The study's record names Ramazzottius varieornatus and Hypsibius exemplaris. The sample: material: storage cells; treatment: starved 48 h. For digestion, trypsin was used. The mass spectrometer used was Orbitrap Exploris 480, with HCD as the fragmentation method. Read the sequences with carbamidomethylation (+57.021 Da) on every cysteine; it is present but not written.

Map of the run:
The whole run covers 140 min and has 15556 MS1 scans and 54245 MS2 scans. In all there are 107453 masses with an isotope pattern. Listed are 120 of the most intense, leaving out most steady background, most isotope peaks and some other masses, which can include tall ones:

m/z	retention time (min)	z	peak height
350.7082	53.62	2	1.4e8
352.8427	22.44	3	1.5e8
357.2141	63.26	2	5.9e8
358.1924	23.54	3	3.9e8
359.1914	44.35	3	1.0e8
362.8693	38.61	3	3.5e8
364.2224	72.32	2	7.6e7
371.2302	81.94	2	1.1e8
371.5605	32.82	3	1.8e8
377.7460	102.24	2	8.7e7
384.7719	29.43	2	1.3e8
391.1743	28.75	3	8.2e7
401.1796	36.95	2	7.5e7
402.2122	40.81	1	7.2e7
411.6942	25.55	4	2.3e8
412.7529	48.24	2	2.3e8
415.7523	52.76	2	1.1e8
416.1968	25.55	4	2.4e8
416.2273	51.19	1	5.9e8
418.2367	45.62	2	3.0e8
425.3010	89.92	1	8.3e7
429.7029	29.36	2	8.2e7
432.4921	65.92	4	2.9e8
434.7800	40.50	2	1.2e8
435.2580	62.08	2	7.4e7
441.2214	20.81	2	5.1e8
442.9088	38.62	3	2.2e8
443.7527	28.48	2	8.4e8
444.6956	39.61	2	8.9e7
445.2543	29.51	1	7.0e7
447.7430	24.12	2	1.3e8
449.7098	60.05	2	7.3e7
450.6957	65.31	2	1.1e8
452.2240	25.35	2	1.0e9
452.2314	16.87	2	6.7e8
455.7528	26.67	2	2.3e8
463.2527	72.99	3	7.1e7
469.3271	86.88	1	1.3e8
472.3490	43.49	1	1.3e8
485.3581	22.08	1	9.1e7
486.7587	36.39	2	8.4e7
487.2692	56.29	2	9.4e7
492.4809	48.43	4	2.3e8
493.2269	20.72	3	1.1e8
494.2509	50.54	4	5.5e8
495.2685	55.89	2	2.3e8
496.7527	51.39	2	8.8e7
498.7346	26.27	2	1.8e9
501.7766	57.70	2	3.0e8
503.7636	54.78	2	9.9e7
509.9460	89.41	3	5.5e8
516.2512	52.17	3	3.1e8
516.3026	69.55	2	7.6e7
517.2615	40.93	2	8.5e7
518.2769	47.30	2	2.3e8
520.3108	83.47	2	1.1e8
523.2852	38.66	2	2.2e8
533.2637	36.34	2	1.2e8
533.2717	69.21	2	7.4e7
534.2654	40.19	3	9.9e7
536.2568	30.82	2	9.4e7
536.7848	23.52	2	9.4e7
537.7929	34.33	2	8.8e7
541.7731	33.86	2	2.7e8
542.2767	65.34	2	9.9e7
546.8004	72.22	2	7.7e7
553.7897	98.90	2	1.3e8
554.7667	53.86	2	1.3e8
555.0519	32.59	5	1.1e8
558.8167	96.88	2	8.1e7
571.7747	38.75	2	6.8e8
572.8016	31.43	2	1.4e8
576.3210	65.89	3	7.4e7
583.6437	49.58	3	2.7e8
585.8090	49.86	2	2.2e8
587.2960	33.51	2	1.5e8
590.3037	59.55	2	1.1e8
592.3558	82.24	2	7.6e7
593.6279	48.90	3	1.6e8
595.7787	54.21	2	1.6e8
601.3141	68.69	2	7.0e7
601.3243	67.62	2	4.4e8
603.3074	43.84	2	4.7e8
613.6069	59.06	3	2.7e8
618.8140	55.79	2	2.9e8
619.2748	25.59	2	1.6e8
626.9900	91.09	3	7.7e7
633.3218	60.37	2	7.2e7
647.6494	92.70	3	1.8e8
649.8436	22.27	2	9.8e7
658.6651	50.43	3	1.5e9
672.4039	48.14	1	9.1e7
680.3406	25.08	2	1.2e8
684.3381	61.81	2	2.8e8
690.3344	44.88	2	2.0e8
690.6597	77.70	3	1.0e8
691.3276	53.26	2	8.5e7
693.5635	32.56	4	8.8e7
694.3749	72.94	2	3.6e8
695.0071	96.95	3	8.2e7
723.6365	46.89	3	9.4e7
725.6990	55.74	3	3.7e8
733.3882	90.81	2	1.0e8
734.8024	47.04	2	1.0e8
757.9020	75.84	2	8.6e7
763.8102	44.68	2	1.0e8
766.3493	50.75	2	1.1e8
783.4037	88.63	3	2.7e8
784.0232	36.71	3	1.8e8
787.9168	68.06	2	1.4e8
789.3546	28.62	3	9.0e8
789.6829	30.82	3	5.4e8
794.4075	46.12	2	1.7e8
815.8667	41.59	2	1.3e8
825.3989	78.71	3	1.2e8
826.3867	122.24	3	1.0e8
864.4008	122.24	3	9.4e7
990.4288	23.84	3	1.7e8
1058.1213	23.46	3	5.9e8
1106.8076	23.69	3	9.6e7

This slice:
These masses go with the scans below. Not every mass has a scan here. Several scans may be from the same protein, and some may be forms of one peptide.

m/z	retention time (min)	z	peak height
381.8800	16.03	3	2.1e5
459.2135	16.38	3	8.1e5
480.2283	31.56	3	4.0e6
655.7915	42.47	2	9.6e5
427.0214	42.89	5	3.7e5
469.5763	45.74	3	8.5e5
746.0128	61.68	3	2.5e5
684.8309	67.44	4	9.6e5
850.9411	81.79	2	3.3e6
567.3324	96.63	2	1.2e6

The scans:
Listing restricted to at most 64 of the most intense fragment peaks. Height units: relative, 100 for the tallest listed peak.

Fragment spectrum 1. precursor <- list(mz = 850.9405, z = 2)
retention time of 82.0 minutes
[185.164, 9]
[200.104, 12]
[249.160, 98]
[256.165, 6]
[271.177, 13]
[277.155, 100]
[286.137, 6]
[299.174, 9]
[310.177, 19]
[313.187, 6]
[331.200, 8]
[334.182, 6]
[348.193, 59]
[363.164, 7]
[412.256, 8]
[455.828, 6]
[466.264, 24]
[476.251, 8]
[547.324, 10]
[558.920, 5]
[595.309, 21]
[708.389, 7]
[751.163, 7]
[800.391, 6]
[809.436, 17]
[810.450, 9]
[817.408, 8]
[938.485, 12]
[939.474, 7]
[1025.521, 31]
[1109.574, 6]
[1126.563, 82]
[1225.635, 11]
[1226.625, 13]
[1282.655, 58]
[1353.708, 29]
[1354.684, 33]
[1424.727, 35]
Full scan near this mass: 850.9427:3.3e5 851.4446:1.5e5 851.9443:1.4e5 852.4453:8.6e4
Identified fragments: 310.177 = y2+ +YK; 466.264 = y4+ +GV; 595.309 = y5+ +E; 708.389 = y6+ +I; 809.436 = y7+ +T; 938.485 = y8+ +E; 1025.521 = y9+ +S; 1126.563 = y10+ +T; 1225.635 = y11+ +V; 1282.655 = y12+ +G; 1424.727 = y14+ +AA; 277.155 = b2+ +YL; 348.193 = b3+ +A; 476.251 = b5+ +AG; 249.160 = a2+; 200.104 = int. AAG; 256.165 = int. LAA; 299.174 = int. AAGV; 313.187 = int. LAAG
ID: YLAAGVTSETIEGVYK (confidence 99%)

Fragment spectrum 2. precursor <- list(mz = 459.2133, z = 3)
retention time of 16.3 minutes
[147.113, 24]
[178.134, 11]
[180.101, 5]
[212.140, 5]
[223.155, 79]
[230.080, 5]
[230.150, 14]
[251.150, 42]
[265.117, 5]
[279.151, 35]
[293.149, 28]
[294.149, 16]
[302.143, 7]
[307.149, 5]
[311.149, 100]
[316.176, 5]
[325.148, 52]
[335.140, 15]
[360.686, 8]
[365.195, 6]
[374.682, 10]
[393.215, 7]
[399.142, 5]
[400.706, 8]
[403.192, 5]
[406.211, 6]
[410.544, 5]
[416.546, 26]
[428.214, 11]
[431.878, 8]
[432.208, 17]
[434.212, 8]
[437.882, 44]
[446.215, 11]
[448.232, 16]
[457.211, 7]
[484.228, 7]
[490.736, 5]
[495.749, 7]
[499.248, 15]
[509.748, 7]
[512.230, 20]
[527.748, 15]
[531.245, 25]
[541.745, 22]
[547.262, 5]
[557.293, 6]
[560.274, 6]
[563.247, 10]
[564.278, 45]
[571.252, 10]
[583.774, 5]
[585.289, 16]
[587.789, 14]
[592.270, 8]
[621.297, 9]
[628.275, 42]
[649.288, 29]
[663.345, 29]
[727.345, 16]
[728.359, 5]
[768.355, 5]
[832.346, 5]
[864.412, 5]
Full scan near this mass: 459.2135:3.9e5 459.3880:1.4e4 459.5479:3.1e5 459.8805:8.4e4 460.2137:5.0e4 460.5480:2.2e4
Identified fragments: 147.113 = y1+ +K; 294.149 = y2+ +M(+15.99); 457.211 = y3+ +Y; 571.252 = y4+ +N; 628.275 = y5+ +G; 727.345 = y6+ +V; 864.412 = y7+ +H; 563.247 = y10++ +M(+15.99)GG; 251.150 = b2+ +HI; 512.230 = b5+ +M(+15.99)GG; 649.288 = b6+ +H; 325.148 = b6++; 374.682 = b7++ +V; 403.192 = b8++ +G; 541.745 = b10++ +NY; 230.150 = y2-CH4SO+; 393.215 = y3-CH4SO+; 564.278 = y5-CH4SO+; 663.345 = y6-CH4SO+; 531.245 = y10-CH4SO++; 448.232 = b5-CH4SO+; 585.289 = b6-CH4SO+; 223.155 = a2+; 621.297 = a6+; 437.882 = prec-CH4SO+++; 399.142 = int. M(+15.99)GGH
ID: HIM(+15.99)GGHVGNYM(+15.99)K (confidence 99%)

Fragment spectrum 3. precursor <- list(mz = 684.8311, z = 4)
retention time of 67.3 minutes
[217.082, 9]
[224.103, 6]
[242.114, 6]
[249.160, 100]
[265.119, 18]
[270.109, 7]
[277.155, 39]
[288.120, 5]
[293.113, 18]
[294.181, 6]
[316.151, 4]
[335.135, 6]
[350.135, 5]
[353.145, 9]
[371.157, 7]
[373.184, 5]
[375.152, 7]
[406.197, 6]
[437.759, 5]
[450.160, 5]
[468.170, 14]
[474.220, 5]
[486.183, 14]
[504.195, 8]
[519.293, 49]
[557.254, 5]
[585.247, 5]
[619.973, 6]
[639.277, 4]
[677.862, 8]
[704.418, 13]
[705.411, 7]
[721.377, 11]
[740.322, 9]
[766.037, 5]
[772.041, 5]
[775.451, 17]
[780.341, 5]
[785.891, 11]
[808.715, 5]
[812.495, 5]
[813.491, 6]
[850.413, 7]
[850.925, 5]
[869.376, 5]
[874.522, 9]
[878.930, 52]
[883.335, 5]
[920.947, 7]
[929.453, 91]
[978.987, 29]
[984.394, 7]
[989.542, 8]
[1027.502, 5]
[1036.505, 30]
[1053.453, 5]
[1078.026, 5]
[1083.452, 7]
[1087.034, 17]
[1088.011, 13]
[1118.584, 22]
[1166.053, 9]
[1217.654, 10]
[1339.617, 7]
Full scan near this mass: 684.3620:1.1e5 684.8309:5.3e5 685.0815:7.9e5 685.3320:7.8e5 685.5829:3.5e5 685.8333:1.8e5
Identified fragments: 294.181 = y2+ +FK; 519.293 = y5+ +PGA; 704.418 = y7+ +GK; 775.451 = y8+ +A; 874.522 = y9+ +V; 437.759 = y9++; 989.542 = y10+ +D; 1118.584 = y11+ +E; 1217.654 = y12+ +V; 677.862 = y13++ +H; 721.377 = y14++ +S; 785.891 = y15++ +E; 850.413 = y16++ +E; 878.930 = y17++ +G; 929.453 = y18++ +T; 619.973 = y18+++; 978.987 = y19++ +V; 1036.505 = y20++ +D; 1087.034 = y21++ +T; 1166.053 = y23++ +GT; 277.155 = b2+ +IY; 406.197 = b3+ +E; 780.341 = b7+; 920.947 = y18-NH3++; 1027.502 = y20-H2O++; 1078.026 = y21-H2O++; 249.160 = a2+; 217.082 = int. TD; 265.119 = int. YE-CO; 270.109 = int. EGT-H2O; 288.120 = int. EGT; 293.113 = int. YE; 316.151 = int. TDV; 350.135 = int. YEG; 375.152 = int. GTTD
ID: IYEGTTDVTGEESHVEDVAGKPGAFK (confidence 99%)

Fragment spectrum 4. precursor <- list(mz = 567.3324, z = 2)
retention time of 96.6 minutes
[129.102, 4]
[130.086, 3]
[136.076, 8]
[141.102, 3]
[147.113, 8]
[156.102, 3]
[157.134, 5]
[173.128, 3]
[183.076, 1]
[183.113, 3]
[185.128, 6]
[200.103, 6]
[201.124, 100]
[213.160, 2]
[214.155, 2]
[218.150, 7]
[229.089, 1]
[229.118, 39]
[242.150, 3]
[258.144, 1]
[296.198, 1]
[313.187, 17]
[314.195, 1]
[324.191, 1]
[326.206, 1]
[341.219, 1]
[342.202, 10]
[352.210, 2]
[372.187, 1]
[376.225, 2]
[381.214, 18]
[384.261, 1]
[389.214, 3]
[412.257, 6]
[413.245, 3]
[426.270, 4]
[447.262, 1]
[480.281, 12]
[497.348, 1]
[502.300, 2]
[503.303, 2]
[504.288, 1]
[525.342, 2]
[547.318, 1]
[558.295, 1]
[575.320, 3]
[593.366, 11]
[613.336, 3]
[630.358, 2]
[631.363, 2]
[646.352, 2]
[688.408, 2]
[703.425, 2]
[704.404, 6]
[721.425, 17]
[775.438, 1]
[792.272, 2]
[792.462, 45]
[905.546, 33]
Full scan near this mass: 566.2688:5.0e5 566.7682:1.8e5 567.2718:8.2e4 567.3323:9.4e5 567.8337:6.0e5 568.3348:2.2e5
Identified fragments: 147.113 = y1+ +K; 218.150 = y2+ +A; 381.214 = y3+ +Y; 480.281 = y4+ +V; 593.366 = y5+ +I; 721.425 = y6+ +Q; 792.462 = y7+ +A; 905.546 = y8+ +I; 229.118 = b2+ +DI; 342.202 = b3+ +I; 129.102 = y1-H2O+; 130.086 = y1-NH3+; 704.404 = y6-NH3+; 775.438 = y7-NH3+; 324.191 = b3-H2O+; 201.124 = a2+; 157.134 = int. IA-CO; 185.128 = int. IA; 200.103 = int. AQ; 213.160 = int. IV; 214.155 = int. QI-CO; 242.150 = int. QI; 313.187 = int. IAQ; 341.219 = int. QIV; 376.225 = int. IVY; 412.257 = int. AQIV; 426.270 = int. IIAQ; 447.262 = int. IVYA; 136.076 = imm Y
ID: DIIAQIVYAK (confidence 99%)

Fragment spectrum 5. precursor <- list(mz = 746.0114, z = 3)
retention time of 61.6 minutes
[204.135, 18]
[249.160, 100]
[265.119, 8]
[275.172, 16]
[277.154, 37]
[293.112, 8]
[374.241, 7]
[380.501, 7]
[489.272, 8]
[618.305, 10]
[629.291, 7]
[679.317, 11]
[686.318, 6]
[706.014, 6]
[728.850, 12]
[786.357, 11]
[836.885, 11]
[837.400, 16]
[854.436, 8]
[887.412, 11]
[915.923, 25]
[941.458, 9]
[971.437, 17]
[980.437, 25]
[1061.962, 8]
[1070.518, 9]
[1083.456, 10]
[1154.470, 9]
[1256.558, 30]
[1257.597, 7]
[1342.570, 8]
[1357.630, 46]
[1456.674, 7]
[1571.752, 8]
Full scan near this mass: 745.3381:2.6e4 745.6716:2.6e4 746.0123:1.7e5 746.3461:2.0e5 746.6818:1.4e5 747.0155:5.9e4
Against scan 3, the neutral mass is about 500.28 Da lighter. Shared peaks include that scan's b2+. Moved by the same mass, divided by the ion's charge: that scan's y7+ to 204.135 (y2+ here), y8+ to 275.172 (y3+ here), y9+ to 374.241 (y4+ here), y11+ to 618.305 (y6+ here), y18++ to 679.317 (y13++ here).
Identified fragments: 204.135 = y2+ +GK; 275.172 = y3+ +A; 374.241 = y4+ +V; 489.272 = y5+ +D; 618.305 = y6+ +E; 854.436 = y8+ +HV; 941.458 = y9+ +S; 1070.518 = y10+ +E; 1256.558 = y12+ +GE; 1357.630 = y13+ +T; 679.317 = y13++; 1456.674 = y14+ +V; 728.850 = y14++; 786.357 = y15++ +D; 836.885 = y16++ +T; 887.412 = y17++ +T; 915.923 = y18++ +G; 980.437 = y19++ +E; 1061.962 = y20++ +Y; 277.154 = b2+ +IY; 837.400 = y8-NH3+; 971.437 = y19-H2O++; 249.160 = a2+; 265.119 = int. YE-CO; 293.112 = int. YE
ID: IYEGTTDVTGEESHVEDVAGK (confidence 99%)

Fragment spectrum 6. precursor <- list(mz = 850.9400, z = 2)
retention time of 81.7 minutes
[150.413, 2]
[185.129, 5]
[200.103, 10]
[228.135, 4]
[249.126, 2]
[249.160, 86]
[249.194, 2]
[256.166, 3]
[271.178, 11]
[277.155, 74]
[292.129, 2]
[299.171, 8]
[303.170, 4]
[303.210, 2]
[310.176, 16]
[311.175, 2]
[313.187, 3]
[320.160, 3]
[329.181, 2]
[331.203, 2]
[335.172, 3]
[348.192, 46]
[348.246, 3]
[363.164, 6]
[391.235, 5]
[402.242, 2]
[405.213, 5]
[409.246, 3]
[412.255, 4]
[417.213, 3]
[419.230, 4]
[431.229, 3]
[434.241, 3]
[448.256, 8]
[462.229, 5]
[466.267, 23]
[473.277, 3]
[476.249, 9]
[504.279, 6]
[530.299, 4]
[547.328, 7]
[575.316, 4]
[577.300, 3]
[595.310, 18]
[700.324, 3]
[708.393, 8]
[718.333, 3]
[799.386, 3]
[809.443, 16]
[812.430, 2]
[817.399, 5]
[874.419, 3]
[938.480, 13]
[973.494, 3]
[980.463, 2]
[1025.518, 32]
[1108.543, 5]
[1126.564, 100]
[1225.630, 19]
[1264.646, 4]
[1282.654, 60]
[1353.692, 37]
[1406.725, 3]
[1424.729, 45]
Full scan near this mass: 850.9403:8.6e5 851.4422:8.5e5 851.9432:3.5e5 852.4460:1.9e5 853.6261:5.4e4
Same precursor as scan 1 and at about the same time. Recurring here: scan 1's y6+, y7+, y8+, y9+, y10+, y11+, y12+ and y14+.
Identified fragments: 310.176 = y2+ +YK; 409.246 = y3+ +V; 466.267 = y4+ +G; 595.310 = y5+ +E; 708.393 = y6+ +I; 809.443 = y7+ +T; 938.480 = y8+ +E; 1025.518 = y9+ +S; 1126.564 = y10+ +T; 1225.630 = y11+ +V; 1282.654 = y12+ +G; 1353.692 = y13+ +A; 1424.729 = y14+ +A; 277.155 = b2+ +YL; 348.192 = b3+ +A; 419.230 = b4+ +A; 476.249 = b5+ +G; 575.316 = b6+ +V; 391.235 = y3-H2O+; 448.256 = y4-H2O+; 577.300 = y5-H2O+; 1108.543 = y10-H2O+; 1264.646 = y12-H2O+; 1406.725 = y14-H2O+; 249.160 = a2+; 547.328 = a6+; 185.129 = int. LA; 200.103 = int. AAG; 228.135 = int. AGV; 256.166 = int. LAA; 299.171 = int. AAGV; 313.187 = int. LAAG; 320.160 = int. GVY; 329.181 = int. AGVT
ID: YLAAGVTSETIEGVYK (confidence 99%)

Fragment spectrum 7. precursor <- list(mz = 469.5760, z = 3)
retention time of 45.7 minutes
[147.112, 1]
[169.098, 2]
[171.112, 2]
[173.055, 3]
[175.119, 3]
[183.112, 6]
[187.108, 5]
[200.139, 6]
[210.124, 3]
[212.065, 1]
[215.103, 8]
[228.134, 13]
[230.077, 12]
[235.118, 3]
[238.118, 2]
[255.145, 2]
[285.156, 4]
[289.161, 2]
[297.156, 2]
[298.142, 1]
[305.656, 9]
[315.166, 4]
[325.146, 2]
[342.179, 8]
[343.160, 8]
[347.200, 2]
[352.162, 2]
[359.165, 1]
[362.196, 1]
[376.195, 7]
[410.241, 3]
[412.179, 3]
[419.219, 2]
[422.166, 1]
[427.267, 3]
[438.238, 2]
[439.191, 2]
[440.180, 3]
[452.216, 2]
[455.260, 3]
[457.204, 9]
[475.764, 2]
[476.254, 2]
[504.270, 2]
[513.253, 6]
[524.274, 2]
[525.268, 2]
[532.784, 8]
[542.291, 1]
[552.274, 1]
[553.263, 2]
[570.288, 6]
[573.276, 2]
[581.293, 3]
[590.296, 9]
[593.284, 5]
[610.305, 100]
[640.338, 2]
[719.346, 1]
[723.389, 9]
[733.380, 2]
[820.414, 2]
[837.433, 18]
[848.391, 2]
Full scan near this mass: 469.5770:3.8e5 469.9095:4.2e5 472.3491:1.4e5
Identified fragments: 175.119 = y1+ +R; 289.161 = y2+ +N; 376.195 = y3+ +S; 513.253 = y4+ +H; 610.305 = y5+ +P; 305.656 = y5++; 723.389 = y6+ +I; 362.196 = y6++; 837.433 = y7+ +N; 419.219 = y7++; 475.764 = y8++ +L; 504.270 = y9++ +G; 532.784 = y10++ +G; 590.296 = y11++ +D; 228.134 = b3+ +GAV; 343.160 = b4+ +D; 457.204 = b6+ +GG; 570.288 = b7+ +L; 359.165 = y3-NH3+; 593.284 = y5-NH3+; 820.414 = y7-NH3+; 524.274 = y10-NH3++; 581.293 = y11-H2O++; 210.124 = b3-H2O+; 325.146 = b4-H2O+; 439.191 = b6-H2O+; 552.274 = b7-H2O+; 200.139 = a3+; 315.166 = a4+; 542.291 = a7+; 171.112 = int. AV; 173.055 = int. DG; 187.108 = int. VD-CO; 215.103 = int. VD; 230.077 = int. DGG; 235.118 = int. PH; 285.156 = int. GLN; 342.179 = int. GGLN
ID: GAVDGGLNIPHSNR (confidence 99%)

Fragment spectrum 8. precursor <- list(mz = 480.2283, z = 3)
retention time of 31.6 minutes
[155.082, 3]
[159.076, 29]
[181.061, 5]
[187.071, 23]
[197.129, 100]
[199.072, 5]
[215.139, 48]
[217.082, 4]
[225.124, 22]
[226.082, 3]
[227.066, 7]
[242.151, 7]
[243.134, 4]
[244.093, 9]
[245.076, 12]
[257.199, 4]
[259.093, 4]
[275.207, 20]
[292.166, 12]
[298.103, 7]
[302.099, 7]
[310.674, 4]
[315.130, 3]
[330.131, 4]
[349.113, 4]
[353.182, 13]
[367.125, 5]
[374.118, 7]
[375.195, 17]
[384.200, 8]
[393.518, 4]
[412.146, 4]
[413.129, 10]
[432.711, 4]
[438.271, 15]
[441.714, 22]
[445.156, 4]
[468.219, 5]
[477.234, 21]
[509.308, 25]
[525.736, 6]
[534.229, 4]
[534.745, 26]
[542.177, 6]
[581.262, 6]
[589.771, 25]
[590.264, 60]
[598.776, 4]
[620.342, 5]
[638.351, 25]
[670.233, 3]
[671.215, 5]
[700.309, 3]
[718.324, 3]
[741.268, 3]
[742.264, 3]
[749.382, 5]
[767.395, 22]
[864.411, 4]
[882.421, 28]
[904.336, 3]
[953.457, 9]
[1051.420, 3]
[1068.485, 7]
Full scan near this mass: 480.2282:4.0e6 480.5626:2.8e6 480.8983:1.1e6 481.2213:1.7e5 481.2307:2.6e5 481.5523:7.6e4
Identified fragments: 275.207 = y2+ +KK; 438.271 = y3+ +Y; 509.308 = y4+ +A; 638.351 = y5+ +E; 767.395 = y6+ +E; 384.200 = y6++; 882.421 = y7+ +D; 441.714 = y7++; 953.457 = y8+ +A; 477.234 = y8++; 1068.485 = y9+ +D; 534.745 = y9++; 598.776 = y10++ +Q; 243.134 = b2+ +EL; 257.199 = y2-H2O+; 620.342 = y5-H2O+; 310.674 = y5-H2O++; 749.382 = y6-H2O+; 375.195 = y6-H2O++; 864.411 = y7-H2O+; 432.711 = y7-H2O++; 525.736 = y9-H2O++; 589.771 = y10-H2O++; 590.264 = y10-NH3++; 225.124 = b2-H2O+; 353.182 = b3-H2O+; 215.139 = a2+; 159.076 = int. DA-CO; 187.071 = int. DA; 217.082 = int. DE-CO; 227.066 = int. DE-H2O; 242.151 = int. LQ; 244.093 = int. QD; 245.076 = int. DE; 259.093 = int. EE; 292.166 = int. YK; 302.099 = int. DAD; 315.130 = int. QDA; 330.131 = int. EEA; 374.118 = int. DEE; 445.156 = int. ADEE
ID: ELQDADEEAYKK (confidence 99%)

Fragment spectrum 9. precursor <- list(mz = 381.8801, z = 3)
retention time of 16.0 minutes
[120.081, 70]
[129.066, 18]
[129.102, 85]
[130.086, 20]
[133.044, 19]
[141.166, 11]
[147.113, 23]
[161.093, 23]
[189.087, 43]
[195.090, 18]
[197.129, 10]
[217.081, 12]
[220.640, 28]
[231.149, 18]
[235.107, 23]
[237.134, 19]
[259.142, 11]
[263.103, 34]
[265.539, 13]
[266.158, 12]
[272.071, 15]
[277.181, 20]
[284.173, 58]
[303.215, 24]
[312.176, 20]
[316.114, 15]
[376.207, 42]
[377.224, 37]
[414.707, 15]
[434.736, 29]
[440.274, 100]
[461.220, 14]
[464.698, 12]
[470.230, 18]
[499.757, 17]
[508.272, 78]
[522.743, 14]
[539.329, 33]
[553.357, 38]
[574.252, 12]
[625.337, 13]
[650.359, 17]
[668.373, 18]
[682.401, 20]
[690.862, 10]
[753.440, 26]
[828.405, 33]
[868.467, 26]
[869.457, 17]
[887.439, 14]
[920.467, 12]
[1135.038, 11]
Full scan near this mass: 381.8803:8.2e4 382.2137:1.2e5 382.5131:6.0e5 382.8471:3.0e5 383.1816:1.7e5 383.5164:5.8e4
Identified fragments: 147.113 = y1+ +K; 303.215 = y2+ +R; 440.274 = y3+ +H; 220.640 = y3++; 553.357 = y4+ +I; 277.181 = y4++; 682.401 = y5+ +E; 753.440 = y6+ +A; 377.224 = y6++; 868.467 = y7+ +D; 434.736 = y7++; 508.272 = y8++ +F; 129.102 = y1-H2O+; 130.086 = y1-NH3+; 499.757 = y8-NH3++; 259.142 = b2-NH3+; 574.252 = b5-NH3+; 376.207 = prec-NH3+++; 235.107 = int. FD-CO; 263.103 = int. FD; 316.114 = int. DAE; 120.081 = imm F
ID: KFDAEIHRK (confidence 99%)

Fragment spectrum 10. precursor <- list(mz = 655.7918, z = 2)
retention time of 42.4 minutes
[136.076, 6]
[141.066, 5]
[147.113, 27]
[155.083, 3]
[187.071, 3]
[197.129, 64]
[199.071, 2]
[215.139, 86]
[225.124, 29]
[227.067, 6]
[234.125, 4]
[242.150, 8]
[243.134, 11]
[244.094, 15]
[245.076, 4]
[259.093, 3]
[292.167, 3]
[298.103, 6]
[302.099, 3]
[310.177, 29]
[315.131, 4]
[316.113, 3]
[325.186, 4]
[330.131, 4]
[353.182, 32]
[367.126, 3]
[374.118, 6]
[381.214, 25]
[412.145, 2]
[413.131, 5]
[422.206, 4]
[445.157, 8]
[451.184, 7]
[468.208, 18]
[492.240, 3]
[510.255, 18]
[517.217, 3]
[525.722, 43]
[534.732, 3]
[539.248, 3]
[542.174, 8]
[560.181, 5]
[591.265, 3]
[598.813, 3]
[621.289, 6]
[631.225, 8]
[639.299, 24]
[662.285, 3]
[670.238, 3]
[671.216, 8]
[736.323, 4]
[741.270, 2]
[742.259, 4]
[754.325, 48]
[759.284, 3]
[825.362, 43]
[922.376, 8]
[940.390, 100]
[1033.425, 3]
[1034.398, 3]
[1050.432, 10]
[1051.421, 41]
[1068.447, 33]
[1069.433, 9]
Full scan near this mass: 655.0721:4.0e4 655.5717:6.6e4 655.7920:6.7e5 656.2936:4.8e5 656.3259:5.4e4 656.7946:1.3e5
Compared with scan 8, this peptide measures about 128.09 Da lighter. Shared peaks include that scan's b2+. Moved by the same mass: that scan's y2+ to 147.113 (y1+ here), y3+ to 310.177 (y2+ here), y4+ to 381.214 (y3+ here), y5+ to 510.255 (y4+ here), y6+ to 639.299 (y5+ here).
Identified fragments: 147.113 = y1+ +K; 310.177 = y2+ +Y; 381.214 = y3+ +A; 510.255 = y4+ +E; 639.299 = y5+ +E; 754.325 = y6+ +D; 825.362 = y7+ +A; 940.390 = y8+ +D; 1068.447 = y9+ +Q; 534.732 = y9++; 591.265 = y10++ +L; 243.134 = b2+ +EL; 292.167 = y2-H2O+; 492.240 = y4-H2O+; 621.289 = y5-H2O+; 922.376 = y8-H2O+; 1050.432 = y9-H2O+; 1051.421 = y9-NH3+; 525.722 = y9-H2O++; 225.124 = b2-H2O+; 353.182 = b3-H2O+; 468.208 = b4-H2O+; 539.248 = b5-H2O+; 215.139 = a2+; 187.071 = int. DA; 227.067 = int. DE-H2O; 242.150 = int. LQ; 244.094 = int. QD; 245.076 = int. DE; 259.093 = int. EE; 298.103 = int. ADE-H2O; 302.099 = int. DAD; 315.131 = int. QDA; 316.113 = int. ADE; 330.131 = int. EEA; 374.118 = int. DEE; 445.157 = int. ADEE; 136.076 = imm Y
ID: ELQDADEEAYK (confidence 99%)

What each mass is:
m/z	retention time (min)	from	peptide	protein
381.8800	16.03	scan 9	KFDAEIHRK	Large ribosomal subunit protein uL18 (A0A1D1VZZ3)
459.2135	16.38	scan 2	HIM(+15.99)GGHVGNYM(+15.99)K	Large ribosomal subunit protein uL18 (A0A1D1VZZ3)
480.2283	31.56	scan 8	ELQDADEEAYKK	Large ribosomal subunit protein uL18 (A0A1D1VZZ3)
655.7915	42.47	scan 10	ELQDADEEAYK	Large ribosomal subunit protein uL18 (A0A1D1VZZ3)
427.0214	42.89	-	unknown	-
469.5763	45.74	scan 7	GAVDGGLNIPHSNR	Large ribosomal subunit protein uL18 (A0A1D1VZZ3)
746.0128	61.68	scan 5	IYEGTTDVTGEESHVEDVAGK	Large ribosomal subunit protein uL18 (A0A1D1VZZ3)
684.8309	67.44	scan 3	IYEGTTDVTGEESHVEDVAGKPGAFK	Large ribosomal subunit protein uL18 (A0A1D1VZZ3)
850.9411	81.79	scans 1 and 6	YLAAGVTSETIEGVYK	Large ribosomal subunit protein uL18 (A0A1D1VZZ3)
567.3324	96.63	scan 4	DIIAQIVYAK	Large ribosomal subunit protein uL18 (A0A1D1VZZ3)

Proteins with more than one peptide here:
- Scans 1, 2, 3, 4, 5, 6, 7, 8, 9 and 10: 9 peptides of Large ribosomal subunit protein uL18 (RvY_14502, A0A1D1VZZ3). These scans cover residues 78-87, 137-162, 184-197, 208-240 and 245-260 of its 317 residues.